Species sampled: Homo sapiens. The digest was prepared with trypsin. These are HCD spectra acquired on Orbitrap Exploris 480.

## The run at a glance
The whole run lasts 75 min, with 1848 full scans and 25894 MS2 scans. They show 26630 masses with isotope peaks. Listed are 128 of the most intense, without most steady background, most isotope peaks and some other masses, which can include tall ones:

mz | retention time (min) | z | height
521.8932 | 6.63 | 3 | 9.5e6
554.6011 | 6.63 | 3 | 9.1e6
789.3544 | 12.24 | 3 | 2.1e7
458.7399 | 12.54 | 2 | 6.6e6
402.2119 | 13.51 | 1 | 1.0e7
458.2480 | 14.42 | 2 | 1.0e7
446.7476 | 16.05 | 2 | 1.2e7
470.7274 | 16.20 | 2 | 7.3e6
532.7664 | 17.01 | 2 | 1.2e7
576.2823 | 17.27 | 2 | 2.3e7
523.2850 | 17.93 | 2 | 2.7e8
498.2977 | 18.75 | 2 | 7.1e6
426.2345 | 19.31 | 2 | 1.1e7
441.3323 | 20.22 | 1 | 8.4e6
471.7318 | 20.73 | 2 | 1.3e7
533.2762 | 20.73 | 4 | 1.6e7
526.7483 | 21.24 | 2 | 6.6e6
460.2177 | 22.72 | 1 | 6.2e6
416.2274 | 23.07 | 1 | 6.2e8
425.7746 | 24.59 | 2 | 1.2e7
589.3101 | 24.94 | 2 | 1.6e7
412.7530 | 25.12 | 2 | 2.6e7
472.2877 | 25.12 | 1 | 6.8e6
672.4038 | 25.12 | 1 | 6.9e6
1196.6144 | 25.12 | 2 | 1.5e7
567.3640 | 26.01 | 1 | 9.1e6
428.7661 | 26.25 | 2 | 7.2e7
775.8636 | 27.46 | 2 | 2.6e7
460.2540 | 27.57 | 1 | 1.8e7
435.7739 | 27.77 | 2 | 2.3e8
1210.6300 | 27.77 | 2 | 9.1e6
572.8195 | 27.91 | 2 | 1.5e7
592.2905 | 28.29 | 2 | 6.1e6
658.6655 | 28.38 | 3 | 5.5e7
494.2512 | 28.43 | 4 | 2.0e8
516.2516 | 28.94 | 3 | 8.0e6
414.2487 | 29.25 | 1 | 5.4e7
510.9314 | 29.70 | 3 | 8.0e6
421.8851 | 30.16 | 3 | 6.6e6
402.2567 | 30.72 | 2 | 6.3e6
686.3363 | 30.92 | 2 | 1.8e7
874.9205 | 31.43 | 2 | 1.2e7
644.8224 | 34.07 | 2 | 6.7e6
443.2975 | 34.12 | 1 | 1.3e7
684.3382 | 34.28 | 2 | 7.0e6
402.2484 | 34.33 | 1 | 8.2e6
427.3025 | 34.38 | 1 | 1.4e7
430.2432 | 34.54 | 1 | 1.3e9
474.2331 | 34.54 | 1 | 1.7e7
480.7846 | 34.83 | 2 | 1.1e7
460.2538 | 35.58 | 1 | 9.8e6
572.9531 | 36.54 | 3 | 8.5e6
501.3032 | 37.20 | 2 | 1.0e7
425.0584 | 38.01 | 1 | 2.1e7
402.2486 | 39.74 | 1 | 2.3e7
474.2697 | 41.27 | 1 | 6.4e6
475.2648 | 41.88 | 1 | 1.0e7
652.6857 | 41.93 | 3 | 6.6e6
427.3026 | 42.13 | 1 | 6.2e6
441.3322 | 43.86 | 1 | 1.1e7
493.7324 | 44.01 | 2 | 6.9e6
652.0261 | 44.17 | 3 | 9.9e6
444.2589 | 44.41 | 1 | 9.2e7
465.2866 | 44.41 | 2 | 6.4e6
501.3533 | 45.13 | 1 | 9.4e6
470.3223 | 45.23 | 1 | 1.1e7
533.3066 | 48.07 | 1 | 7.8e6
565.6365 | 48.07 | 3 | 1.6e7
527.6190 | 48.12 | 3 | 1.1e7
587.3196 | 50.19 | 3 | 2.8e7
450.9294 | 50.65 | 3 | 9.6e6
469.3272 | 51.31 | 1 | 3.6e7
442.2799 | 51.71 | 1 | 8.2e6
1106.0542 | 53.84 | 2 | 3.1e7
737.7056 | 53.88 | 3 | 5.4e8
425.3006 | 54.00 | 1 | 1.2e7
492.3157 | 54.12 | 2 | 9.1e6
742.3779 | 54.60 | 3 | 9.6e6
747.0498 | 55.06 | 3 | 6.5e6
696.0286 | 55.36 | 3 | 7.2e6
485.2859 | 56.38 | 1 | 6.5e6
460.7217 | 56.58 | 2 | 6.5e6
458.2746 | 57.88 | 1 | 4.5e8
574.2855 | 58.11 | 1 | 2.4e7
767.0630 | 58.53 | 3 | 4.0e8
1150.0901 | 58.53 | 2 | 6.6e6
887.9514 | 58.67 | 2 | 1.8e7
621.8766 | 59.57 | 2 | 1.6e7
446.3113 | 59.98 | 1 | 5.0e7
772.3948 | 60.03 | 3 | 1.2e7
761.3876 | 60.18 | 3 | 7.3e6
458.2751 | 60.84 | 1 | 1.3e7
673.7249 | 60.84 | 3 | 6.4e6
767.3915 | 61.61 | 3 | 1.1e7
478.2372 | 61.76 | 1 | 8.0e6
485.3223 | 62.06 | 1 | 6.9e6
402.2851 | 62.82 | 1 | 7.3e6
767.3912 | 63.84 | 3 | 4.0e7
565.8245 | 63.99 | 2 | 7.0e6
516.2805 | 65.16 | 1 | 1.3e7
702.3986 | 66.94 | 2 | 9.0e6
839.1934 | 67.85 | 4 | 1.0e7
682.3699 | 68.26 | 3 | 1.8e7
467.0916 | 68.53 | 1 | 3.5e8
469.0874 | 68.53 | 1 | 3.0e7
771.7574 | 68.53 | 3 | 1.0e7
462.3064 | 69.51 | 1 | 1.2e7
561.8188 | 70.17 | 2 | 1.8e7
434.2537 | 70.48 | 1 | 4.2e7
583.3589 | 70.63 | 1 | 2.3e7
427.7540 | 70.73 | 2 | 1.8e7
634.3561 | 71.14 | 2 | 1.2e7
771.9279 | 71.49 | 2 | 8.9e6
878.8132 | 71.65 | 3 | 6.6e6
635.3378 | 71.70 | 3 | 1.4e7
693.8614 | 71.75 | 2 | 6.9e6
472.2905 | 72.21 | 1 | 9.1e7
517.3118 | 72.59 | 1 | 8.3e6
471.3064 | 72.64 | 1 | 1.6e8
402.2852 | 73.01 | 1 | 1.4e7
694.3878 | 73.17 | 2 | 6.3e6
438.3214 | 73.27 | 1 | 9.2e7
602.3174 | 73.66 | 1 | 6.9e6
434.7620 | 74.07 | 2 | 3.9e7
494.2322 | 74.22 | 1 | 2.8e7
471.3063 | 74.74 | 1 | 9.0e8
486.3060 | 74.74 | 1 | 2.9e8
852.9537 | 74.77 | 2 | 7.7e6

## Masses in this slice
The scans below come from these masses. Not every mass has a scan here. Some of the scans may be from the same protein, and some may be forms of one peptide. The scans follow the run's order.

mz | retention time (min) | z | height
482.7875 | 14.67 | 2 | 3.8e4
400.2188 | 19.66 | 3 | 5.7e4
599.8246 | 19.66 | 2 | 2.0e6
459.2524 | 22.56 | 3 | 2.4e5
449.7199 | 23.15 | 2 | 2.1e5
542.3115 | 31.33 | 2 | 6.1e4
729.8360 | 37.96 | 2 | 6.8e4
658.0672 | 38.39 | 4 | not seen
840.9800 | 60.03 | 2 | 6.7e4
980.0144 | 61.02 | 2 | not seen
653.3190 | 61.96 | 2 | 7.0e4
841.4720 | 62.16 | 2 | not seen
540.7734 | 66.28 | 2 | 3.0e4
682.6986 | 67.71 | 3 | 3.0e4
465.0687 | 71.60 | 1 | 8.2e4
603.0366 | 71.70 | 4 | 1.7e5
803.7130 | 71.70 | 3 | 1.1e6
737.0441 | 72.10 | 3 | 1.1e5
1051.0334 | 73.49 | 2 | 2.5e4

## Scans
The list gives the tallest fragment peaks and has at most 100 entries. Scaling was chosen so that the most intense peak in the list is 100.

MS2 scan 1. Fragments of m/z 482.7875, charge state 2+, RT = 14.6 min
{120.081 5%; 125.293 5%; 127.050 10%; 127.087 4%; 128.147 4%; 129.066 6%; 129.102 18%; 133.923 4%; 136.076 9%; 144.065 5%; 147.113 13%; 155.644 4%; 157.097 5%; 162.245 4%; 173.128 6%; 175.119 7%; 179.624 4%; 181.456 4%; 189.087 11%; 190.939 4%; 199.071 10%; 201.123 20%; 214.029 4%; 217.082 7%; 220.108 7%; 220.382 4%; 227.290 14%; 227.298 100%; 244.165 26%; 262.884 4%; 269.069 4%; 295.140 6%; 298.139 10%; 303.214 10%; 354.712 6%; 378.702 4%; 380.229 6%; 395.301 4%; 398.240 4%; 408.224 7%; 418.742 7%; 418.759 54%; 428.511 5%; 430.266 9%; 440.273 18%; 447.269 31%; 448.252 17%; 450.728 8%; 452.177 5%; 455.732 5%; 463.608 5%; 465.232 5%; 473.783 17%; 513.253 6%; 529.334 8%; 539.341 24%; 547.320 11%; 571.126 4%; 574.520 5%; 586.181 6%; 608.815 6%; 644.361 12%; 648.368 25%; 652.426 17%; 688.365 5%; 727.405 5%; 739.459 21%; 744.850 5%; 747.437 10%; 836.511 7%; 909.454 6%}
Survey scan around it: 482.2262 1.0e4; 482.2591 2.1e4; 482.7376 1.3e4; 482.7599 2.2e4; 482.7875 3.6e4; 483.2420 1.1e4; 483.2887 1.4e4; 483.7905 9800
Interpretation: AGPSIVHRK (99%)
Fragment matches:
mz,ion
129.066,b2+
129.102,y1-H2O+
147.113,y1+
295.140,b4-H2O+
303.214,y2+
408.224,b5-H2O+
418.759,y7++
440.273,y3+
447.269,y8++
473.783,parent-H2O++
539.341,y4+
652.426,y5+
739.459,y6+
836.511,y7+

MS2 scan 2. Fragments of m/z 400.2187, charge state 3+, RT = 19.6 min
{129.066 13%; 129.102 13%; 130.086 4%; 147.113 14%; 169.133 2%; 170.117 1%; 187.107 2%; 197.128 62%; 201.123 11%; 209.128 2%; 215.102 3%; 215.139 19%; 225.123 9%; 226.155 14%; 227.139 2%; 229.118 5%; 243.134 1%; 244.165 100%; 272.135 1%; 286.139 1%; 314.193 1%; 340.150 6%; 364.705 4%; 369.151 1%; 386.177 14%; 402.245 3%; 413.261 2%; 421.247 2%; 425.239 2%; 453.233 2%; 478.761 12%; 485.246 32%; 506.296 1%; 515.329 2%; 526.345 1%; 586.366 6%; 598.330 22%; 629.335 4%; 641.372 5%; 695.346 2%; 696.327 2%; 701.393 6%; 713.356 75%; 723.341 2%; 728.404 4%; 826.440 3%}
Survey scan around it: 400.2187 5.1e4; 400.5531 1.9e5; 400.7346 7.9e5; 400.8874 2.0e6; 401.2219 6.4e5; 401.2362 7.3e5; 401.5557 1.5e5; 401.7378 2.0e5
Interpretation: EIDLVNRDPK (99%)
Fragment matches:
mz,ion
129.102,y1-H2O+
130.086,y1-NH3+
147.113,y1+
215.139,a2+
225.123,b2-H2O+
226.155,y2-H2O+
227.139,y2-NH3+
243.134,b2+
244.165,y2+
340.150,b3-H2O+
364.705,y6++
386.177,int NRD
421.247,y7++
453.233,b4-H2O+
478.761,y8++
485.246,int VNRD
629.335,y5+
728.404,y6+

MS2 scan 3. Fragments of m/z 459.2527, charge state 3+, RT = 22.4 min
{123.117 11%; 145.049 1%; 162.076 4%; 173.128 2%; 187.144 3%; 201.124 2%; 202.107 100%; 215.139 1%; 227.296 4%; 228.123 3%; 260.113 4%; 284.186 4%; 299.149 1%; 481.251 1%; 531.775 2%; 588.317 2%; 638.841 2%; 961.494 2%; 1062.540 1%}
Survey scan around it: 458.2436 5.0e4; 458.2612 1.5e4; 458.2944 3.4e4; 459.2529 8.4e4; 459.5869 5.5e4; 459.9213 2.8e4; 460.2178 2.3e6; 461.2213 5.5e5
Interpretation: VTLTSEEEARLK (90%)
Fragment matches:
mz,ion
173.128,a2+
201.124,b2+
481.251,y8++
531.775,y9++
588.317,y10++
638.841,y11++
961.494,y8+
1062.540,y9+

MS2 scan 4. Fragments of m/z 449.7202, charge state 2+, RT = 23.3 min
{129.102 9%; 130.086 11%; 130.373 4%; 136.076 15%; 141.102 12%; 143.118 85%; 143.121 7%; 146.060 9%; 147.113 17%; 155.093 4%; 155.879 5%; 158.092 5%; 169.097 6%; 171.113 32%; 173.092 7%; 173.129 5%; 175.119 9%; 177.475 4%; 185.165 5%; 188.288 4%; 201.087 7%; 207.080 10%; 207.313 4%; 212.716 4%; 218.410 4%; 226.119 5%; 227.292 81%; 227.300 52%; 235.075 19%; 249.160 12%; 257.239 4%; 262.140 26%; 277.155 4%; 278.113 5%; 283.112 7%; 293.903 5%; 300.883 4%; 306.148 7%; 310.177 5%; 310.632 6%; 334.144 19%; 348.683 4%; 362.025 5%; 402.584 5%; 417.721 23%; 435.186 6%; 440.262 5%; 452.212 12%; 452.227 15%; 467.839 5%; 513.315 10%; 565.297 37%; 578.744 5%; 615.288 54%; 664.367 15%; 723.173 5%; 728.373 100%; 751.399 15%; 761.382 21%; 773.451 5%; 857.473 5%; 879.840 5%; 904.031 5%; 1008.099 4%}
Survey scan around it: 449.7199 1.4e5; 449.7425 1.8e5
Interpretation: M(ox)SVIW(kyn)DK (90%)
Fragment matches:
mz,ion
129.102,y1-H2O+
130.086,y1-NH3+
147.113,y1+
207.080,a2+
235.075,b2+
262.140,y2+
306.148,a3+
334.144,b3+
417.721,parent-CH4SO++
435.186,y3-NH3+
452.212,y3+
565.297,y4+
664.367,y5+
751.399,y6+

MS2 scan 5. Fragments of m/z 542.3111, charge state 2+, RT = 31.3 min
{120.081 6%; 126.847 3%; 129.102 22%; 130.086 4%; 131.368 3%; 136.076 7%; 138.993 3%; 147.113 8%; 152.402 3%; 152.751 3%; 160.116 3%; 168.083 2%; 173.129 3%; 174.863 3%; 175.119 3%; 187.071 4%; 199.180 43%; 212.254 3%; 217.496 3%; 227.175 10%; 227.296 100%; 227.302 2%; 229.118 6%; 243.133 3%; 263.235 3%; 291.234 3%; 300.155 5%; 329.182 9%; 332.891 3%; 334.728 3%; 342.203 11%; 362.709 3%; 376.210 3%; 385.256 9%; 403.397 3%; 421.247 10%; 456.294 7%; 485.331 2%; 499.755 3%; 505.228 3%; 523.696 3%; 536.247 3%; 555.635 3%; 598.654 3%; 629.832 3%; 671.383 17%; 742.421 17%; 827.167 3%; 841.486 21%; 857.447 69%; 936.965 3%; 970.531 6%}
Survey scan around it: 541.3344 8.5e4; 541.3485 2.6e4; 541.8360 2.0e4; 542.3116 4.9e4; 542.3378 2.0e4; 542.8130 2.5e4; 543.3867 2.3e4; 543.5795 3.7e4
Interpretation: LLDAQSAPLR (99%)
Fragment matches:
mz,ion
175.119,y1+
187.071,int DA
199.180,a2+
227.175,b2+
229.118,int LD
300.155,int LDA
342.203,b3+
362.709,y7-H2O++
385.256,y3+
456.294,y4+
671.383,y6+
742.421,y7+
857.447,y8+
970.531,y9+

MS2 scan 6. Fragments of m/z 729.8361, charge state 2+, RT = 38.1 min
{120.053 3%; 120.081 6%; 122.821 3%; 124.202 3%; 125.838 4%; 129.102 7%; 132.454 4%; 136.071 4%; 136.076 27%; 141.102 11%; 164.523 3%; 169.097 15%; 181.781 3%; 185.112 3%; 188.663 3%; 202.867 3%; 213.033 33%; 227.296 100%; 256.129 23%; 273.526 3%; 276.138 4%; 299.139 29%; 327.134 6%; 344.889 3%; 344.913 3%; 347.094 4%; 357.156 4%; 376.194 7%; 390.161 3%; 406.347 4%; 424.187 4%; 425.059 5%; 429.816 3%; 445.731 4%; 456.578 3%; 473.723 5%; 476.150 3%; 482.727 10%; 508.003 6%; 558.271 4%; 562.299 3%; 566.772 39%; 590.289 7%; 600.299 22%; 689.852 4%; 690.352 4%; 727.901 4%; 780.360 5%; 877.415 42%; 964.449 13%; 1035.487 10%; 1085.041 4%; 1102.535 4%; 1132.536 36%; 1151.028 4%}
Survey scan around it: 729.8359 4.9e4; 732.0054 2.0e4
Interpretation: YYPASPW(kyn)VDNSR (90%)
Fragment matches:
mz,ion
136.076,imm Y
141.102,int PA-CO
169.097,int PA
256.129,int PAS
299.139,a2+
327.134,b2+
376.194,y3+
424.187,b3+
473.723,y8-H2O++
482.727,y8++
566.772,y10++
590.289,y5+
780.360,y6+
877.415,y7+
964.449,y8+
1035.487,y9+
1132.536,y10+

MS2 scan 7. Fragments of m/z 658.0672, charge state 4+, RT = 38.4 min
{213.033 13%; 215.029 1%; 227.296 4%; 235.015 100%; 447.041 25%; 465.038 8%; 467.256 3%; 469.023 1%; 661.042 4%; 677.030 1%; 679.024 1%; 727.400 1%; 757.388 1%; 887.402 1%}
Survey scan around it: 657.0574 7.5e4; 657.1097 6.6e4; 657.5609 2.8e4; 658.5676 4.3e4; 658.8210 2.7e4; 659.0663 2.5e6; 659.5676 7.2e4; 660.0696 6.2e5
Interpretation: VQAAHQW(kyn)REDFASNEVVYYNAK (30%); or something else (70%)
Fragment matches:
mz,ion
757.388,y6+
887.402,b15++

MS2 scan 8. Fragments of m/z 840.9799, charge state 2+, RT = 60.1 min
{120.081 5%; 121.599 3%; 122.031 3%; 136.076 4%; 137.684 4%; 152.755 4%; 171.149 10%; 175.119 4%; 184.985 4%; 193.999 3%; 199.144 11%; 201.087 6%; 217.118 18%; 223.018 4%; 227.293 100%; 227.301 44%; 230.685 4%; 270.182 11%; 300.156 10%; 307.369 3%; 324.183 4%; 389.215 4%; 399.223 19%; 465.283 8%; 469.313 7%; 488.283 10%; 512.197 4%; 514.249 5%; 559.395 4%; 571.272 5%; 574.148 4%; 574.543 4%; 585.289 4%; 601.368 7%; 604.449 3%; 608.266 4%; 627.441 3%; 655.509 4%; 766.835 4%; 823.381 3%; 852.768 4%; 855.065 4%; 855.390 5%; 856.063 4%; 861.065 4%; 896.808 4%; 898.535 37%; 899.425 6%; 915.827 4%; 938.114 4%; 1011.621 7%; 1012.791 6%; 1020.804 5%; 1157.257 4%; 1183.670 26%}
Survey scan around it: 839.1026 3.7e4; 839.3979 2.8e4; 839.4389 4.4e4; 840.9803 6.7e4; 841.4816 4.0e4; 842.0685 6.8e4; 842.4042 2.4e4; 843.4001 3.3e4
Interpretation: VVAEVGDIPTVLVQNK (99%)
Fragment matches:
mz,ion
171.149,a2+
199.144,b2+
270.182,b3+
300.156,int VAE
389.215,y3+
399.223,b4+
488.283,y4+
601.368,y5+
898.535,y8+
1011.621,y9+
1183.670,y11+

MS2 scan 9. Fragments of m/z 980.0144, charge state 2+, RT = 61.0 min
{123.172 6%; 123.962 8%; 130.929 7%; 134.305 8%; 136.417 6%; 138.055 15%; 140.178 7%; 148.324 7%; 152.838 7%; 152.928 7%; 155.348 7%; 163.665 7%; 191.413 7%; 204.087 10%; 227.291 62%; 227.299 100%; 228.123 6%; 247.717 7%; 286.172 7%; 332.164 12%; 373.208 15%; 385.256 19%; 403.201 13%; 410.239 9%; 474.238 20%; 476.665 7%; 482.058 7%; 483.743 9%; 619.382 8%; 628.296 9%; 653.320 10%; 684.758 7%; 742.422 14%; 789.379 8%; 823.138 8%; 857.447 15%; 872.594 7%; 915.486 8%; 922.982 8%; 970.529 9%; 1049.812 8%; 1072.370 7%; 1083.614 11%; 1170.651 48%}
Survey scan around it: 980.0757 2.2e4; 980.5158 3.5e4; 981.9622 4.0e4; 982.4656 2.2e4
Compared with scan 5, the neutral mass is about 875.41 Da heavier. Recurring here: that scan's y3+, y7+, y8+ and y9+.
Interpretation: LAM(ox)AASDISLLDAQSAPLR (99%)
Fragment matches:
mz,ion
332.164,b3+
385.256,y3+
403.201,b4+
410.239,b5-CH4SO+
474.238,b5+
742.422,y7+
789.379,b8+
857.447,y8+
970.529,y9+
1083.614,y10+
1170.651,y11+

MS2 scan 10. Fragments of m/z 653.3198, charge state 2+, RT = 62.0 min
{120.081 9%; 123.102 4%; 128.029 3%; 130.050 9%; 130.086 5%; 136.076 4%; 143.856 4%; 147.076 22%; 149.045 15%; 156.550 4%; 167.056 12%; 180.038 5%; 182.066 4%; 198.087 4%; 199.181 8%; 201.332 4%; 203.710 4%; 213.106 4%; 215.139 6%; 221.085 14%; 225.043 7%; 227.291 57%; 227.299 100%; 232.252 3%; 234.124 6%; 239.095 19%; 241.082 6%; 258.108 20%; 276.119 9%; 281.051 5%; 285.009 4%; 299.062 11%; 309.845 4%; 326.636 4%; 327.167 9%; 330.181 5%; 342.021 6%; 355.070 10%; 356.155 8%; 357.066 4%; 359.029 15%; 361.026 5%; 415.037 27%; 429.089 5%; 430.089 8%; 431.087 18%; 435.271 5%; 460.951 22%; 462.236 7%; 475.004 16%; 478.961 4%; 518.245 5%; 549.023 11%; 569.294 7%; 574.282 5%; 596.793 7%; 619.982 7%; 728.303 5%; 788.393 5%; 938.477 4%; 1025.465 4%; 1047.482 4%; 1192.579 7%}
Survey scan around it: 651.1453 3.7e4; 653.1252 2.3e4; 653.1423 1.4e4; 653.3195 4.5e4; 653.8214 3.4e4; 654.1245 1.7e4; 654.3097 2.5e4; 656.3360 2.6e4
Interpretation: LSFNPTQLEEQ (80%); or something else (20%)
Fragment matches:
mz,ion
120.081,imm F
130.050,y1-NH3+
147.076,y1+
258.108,y2-H2O+
276.119,y2+
330.181,b3-H2O+
462.236,b4+
518.245,y4+
788.393,b7+

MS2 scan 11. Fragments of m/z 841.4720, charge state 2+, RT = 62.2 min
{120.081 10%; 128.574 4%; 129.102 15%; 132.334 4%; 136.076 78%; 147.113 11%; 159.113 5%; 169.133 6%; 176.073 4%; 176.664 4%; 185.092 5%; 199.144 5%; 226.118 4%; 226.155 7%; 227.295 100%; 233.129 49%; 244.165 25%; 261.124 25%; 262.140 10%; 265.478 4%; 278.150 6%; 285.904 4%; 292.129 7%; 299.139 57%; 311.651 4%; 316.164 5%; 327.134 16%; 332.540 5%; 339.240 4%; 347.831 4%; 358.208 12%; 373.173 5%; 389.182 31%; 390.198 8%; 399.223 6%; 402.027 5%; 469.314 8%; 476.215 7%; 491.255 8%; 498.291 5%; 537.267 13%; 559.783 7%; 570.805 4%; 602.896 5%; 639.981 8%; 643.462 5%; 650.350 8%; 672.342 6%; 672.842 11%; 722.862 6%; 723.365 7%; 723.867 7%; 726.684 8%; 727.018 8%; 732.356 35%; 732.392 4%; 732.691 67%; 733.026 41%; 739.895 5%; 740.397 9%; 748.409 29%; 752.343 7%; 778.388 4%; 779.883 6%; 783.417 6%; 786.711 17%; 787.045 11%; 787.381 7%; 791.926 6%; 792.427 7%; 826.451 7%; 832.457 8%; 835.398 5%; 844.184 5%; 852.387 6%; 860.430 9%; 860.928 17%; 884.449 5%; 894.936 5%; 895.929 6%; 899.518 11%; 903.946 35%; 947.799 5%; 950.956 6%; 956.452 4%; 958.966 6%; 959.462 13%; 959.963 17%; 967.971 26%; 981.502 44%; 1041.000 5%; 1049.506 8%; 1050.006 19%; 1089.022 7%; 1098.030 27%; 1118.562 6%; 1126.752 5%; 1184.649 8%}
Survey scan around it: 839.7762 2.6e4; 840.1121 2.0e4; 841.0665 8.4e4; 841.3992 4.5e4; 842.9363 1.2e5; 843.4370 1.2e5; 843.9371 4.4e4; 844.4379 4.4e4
Against scan 8, the neutral mass is about 0.98 Da heavier. Shared peaks include scan 8's b2+ and b4+. Shifted by that mass: that scan's y3+ to 390.198, y8+ to 899.518, y11+ to 1184.649.
Interpretation: VVAEVGDIPTVLVQN(deam)K (65%); or something else (35%)
Fragment matches:
mz,ion
129.102,y1-H2O+
147.113,y1+
199.144,b2+
262.140,y2+
373.173,y3-NH3+
390.198,y3+
399.223,b4+
498.291,b5+
783.417,b8+
832.457,parent-H2O++
899.518,y8+
1184.649,y11+

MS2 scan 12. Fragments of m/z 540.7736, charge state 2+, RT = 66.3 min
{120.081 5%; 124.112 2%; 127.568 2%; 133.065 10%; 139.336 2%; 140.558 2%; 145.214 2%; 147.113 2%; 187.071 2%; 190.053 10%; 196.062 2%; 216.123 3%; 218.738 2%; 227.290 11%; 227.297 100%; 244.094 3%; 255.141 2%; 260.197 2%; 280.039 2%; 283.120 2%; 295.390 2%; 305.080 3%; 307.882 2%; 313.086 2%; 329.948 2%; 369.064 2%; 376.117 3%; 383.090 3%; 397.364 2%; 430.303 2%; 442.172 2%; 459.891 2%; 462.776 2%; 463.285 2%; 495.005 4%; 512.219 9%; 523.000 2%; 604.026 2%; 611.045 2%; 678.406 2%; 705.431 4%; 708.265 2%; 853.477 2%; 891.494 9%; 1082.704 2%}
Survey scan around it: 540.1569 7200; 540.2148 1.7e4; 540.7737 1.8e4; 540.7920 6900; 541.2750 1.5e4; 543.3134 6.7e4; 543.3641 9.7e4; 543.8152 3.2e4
Interpretation: (ac)-M(ox)DAFQGILK (99%)
Fragment matches:
mz,ion
120.081,imm F
147.113,y1+
190.053,b1+
260.197,y2+
305.080,b2+
376.117,b3+
430.303,y4+
705.431,y6+
708.265,b6+
891.494,y8+

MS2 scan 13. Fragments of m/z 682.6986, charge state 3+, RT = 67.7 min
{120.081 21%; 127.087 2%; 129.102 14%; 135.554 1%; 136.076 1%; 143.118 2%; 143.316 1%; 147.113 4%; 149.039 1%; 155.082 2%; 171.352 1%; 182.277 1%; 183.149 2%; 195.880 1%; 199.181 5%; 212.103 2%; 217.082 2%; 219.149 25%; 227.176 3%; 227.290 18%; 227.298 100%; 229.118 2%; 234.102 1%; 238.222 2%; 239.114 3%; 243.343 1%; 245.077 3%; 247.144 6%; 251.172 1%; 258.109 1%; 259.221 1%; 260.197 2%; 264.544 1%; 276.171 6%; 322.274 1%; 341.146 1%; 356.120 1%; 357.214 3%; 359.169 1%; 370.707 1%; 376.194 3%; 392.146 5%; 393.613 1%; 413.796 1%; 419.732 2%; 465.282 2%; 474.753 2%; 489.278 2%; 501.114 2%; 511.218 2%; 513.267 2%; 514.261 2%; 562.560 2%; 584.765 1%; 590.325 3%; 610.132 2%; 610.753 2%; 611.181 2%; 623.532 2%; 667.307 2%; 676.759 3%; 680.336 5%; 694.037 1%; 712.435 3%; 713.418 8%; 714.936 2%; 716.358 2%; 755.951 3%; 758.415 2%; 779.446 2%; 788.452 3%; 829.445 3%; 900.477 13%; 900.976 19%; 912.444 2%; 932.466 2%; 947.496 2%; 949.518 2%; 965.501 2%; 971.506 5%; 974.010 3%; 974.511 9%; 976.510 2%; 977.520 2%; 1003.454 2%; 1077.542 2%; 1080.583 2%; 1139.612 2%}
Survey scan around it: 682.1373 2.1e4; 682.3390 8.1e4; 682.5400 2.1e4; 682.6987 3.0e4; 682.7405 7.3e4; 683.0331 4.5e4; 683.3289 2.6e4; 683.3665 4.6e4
Interpretation: VFDEFKPLVEEPQN(deam)LIK (55%); or VFDEFKPLVEEPQ(deam)NLIK (25%); or something else (20%)
Fragment matches (first sequence):
mz,ion
120.081,imm F
129.102,y1-H2O+
147.113,y1+
219.149,a2+
247.144,b2+
260.197,y2+
341.146,int PQN(deam)
357.214,y6++
392.146,int FDE
713.418,y6+
900.477,y15++
900.976,y15++ 13C
965.501,y16-NH3++
971.506,y8+
974.010,y16++
976.510,b8+
977.520,b8+ 13C

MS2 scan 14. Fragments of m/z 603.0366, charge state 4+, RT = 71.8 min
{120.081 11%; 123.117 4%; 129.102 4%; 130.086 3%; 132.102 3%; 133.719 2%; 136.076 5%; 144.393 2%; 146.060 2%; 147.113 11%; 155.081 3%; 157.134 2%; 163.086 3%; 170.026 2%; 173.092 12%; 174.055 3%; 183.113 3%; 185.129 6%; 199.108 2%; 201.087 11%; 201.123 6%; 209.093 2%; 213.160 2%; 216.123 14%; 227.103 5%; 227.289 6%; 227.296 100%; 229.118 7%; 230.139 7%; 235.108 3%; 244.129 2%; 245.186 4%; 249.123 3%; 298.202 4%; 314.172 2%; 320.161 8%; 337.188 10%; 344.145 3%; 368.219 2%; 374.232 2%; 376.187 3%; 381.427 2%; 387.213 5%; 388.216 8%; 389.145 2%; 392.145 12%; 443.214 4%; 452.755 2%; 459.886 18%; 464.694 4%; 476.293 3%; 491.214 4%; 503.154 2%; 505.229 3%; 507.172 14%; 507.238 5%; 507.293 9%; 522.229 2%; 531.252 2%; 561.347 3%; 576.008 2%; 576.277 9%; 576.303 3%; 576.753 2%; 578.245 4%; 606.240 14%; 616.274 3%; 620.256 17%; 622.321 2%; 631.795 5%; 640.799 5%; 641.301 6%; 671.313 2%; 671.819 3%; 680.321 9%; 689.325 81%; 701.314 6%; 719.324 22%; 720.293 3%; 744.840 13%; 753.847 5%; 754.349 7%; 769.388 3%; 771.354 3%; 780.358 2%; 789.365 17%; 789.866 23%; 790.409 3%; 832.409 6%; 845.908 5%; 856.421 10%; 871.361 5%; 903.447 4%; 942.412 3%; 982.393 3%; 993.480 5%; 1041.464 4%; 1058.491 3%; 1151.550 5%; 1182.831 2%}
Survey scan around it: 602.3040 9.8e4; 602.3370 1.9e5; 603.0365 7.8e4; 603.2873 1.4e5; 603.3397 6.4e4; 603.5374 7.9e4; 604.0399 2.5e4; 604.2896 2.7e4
Interpretation: IDFEDVIAEPEGTHSFDGIW(kyn)K (90%)
Fragment matches:
mz,ion
120.081,imm F
129.102,y1-H2O+
130.086,y1-NH3+
147.113,y1+
157.134,int IA-CO
173.092,int AE-CO
185.129,int IA
199.108,int EP-CO
201.087,int AE
201.123,a2+
209.093,int EP-H2O
213.160,int VI
227.103,int EP
229.118,b2+
235.108,int SF
314.172,int IAE
320.161,y2-NH3+
337.188,y2+
344.145,int EDV
376.187,b3+
392.145,int DFE
459.886,y12+++
491.214,int FEDV
505.229,b4+
507.172,int DFED
507.293,y4+
522.229,int PEGTH
576.277,y10++
620.256,b5+
622.321,y5+
631.795,y11-H2O++
640.799,y11++
641.301,y11++ 13C
680.321,y12-H2O++
689.325,y12++
701.314,b6-H2O+
719.324,b6+
744.840,y13-H2O++
753.847,y13++
754.349,y13++ 13C
769.388,y6+
780.358,y14-H2O++
789.365,y14++
789.866,y14++ 13C
832.409,b7+
845.908,y15++
856.421,y7+
903.447,b8+
993.480,y8+
1151.550,y10+

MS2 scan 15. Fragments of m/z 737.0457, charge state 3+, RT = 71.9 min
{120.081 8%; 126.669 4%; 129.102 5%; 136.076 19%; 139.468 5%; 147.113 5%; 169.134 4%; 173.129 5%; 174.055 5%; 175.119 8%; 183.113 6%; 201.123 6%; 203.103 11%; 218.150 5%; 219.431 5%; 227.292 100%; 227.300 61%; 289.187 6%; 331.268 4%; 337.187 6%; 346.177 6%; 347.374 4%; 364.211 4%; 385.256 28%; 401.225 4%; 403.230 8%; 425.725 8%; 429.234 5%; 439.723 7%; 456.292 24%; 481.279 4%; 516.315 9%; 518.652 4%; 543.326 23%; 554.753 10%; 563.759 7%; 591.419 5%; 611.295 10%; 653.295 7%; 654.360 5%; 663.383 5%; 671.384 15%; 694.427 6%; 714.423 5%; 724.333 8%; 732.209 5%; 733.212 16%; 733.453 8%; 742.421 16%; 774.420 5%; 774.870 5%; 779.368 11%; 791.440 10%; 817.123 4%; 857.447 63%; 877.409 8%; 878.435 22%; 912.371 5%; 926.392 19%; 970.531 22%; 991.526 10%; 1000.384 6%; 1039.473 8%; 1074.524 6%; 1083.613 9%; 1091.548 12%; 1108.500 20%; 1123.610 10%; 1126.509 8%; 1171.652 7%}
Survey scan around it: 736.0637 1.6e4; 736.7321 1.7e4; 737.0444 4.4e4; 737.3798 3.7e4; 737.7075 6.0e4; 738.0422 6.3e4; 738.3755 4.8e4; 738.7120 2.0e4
Relative to scan 9, the neutral mass is about 250.10 Da heavier. Shared peaks include that scan's y3+, y7+, y8+, y9+ and y10+. Shifted by that mass: that scan's b4+ to 653.295 (b6+ here), b5+ to 724.333 (b7+ here), b8+ to 1039.473 (b10+ here).
Interpretation: YSLAM(ox)AASDISLLDAQSAPLR (99%)
Fragment matches:
mz,ion
136.076,imm Y
175.119,y1+
346.177,b3-H2O+
385.256,y3+
429.234,int DISL
456.292,y4+
543.326,y5+
653.295,b6+
654.360,y6-NH3+
671.384,y6+
724.333,b7+
742.421,y7+
857.447,y8+
926.392,b9+
970.531,y9+
1039.473,b10+
1083.613,y10+
1108.500,b11-H2O+
1126.509,b11+

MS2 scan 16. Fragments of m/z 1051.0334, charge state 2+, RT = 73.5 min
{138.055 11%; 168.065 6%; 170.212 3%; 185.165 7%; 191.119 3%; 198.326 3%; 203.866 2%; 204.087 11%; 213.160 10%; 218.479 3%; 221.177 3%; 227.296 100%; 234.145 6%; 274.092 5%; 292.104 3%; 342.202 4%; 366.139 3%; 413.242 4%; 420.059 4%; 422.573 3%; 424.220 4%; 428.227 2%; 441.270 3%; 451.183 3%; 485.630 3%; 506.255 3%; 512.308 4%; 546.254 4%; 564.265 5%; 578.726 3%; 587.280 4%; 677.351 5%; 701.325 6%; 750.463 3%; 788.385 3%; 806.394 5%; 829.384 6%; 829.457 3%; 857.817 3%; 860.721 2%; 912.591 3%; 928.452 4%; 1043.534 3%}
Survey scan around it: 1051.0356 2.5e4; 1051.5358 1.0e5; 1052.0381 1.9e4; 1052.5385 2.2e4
Interpretation: VLLDAGFTNELVQNYW(kyn)SK (90%)
Fragment matches:
mz,ion
185.165,a2+
213.160,b2+
234.145,y2+
424.220,y3+
441.270,b4+
512.308,b5+
587.280,y4+
701.325,y5+
829.384,y6+
928.452,y7+

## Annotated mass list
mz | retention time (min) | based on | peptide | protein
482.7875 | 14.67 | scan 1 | AGPSIVHRK | ACTA2 (or a close relative)
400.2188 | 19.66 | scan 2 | EIDLVNRDPK | CAV1 (or a close relative)
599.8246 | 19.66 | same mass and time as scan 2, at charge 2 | EIDLVNRDPK | CAV1 (or a close relative)
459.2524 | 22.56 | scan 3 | VTLTSEEEARLK | LDHA
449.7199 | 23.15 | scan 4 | M(ox)SVIW(kyn)DK | DPYSL3 (or a close relative)
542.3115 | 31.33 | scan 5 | LLDAQSAPLR | LGB of Bos taurus, a contaminant
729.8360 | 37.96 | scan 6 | YYPASPW(kyn)VDNSR | CACNA2D1
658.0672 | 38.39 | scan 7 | VQAAHQW(kyn)REDFASNEVVYYNAK (only a guess) | CACNA2D1, if the peptide is right
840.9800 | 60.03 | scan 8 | VVAEVGDIPTVLVQNK | RAB23
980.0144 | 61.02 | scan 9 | LAM(ox)AASDISLLDAQSAPLR | LGB of Bos taurus, a contaminant
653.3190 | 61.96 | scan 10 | LSFNPTQLEEQ (uncertain) | LGB of Bos taurus, a contaminant, if the peptide is right
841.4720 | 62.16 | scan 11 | VVAEVGDIPTVLVQN(deam)K (uncertain) | RAB23, if the peptide is right
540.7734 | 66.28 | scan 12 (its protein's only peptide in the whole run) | (ac)-M(ox)DAFQGILK | CALHM5 (rests on one peptide)
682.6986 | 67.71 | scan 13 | VFDEFKPLVEEPQN(deam)LIK (uncertain) | ALB, if the peptide is right
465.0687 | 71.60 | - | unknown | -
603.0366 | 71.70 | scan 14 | IDFEDVIAEPEGTHSFDGIW(kyn)K | CAV1
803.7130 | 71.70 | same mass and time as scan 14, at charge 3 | IDFEDVIAEPEGTHSFDGIW(kyn)K | CAV1
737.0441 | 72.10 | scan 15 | YSLAM(ox)AASDISLLDAQSAPLR | LGB of Bos taurus, a contaminant
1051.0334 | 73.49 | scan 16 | VLLDAGFTNELVQNYW(kyn)SK | CACNA2D1

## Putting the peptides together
- Scans 2 and 14: 2 peptides of Caveolin-1 (CAV1, Q03135). These scans cover residues 48-57 and 66-86 of its 178 residues. 1 of the peptides could also come from a close relative.
- Scans 5, 9 and 15: 3 peptides of Beta-lactoglobulin (LGB, P02754, Bos taurus), a common contaminant. These scans cover residues 36-56 of its 178 residues. Scan 10 may belong here too.
- Scans 6 and 16: 2 peptides of Voltage-dependent calcium channel subunit alpha-2/delta-1 (CACNA2D1, P54289). These scans cover residues 217-228 and 705-722 of its 1103 residues. Scan 7 may belong here too.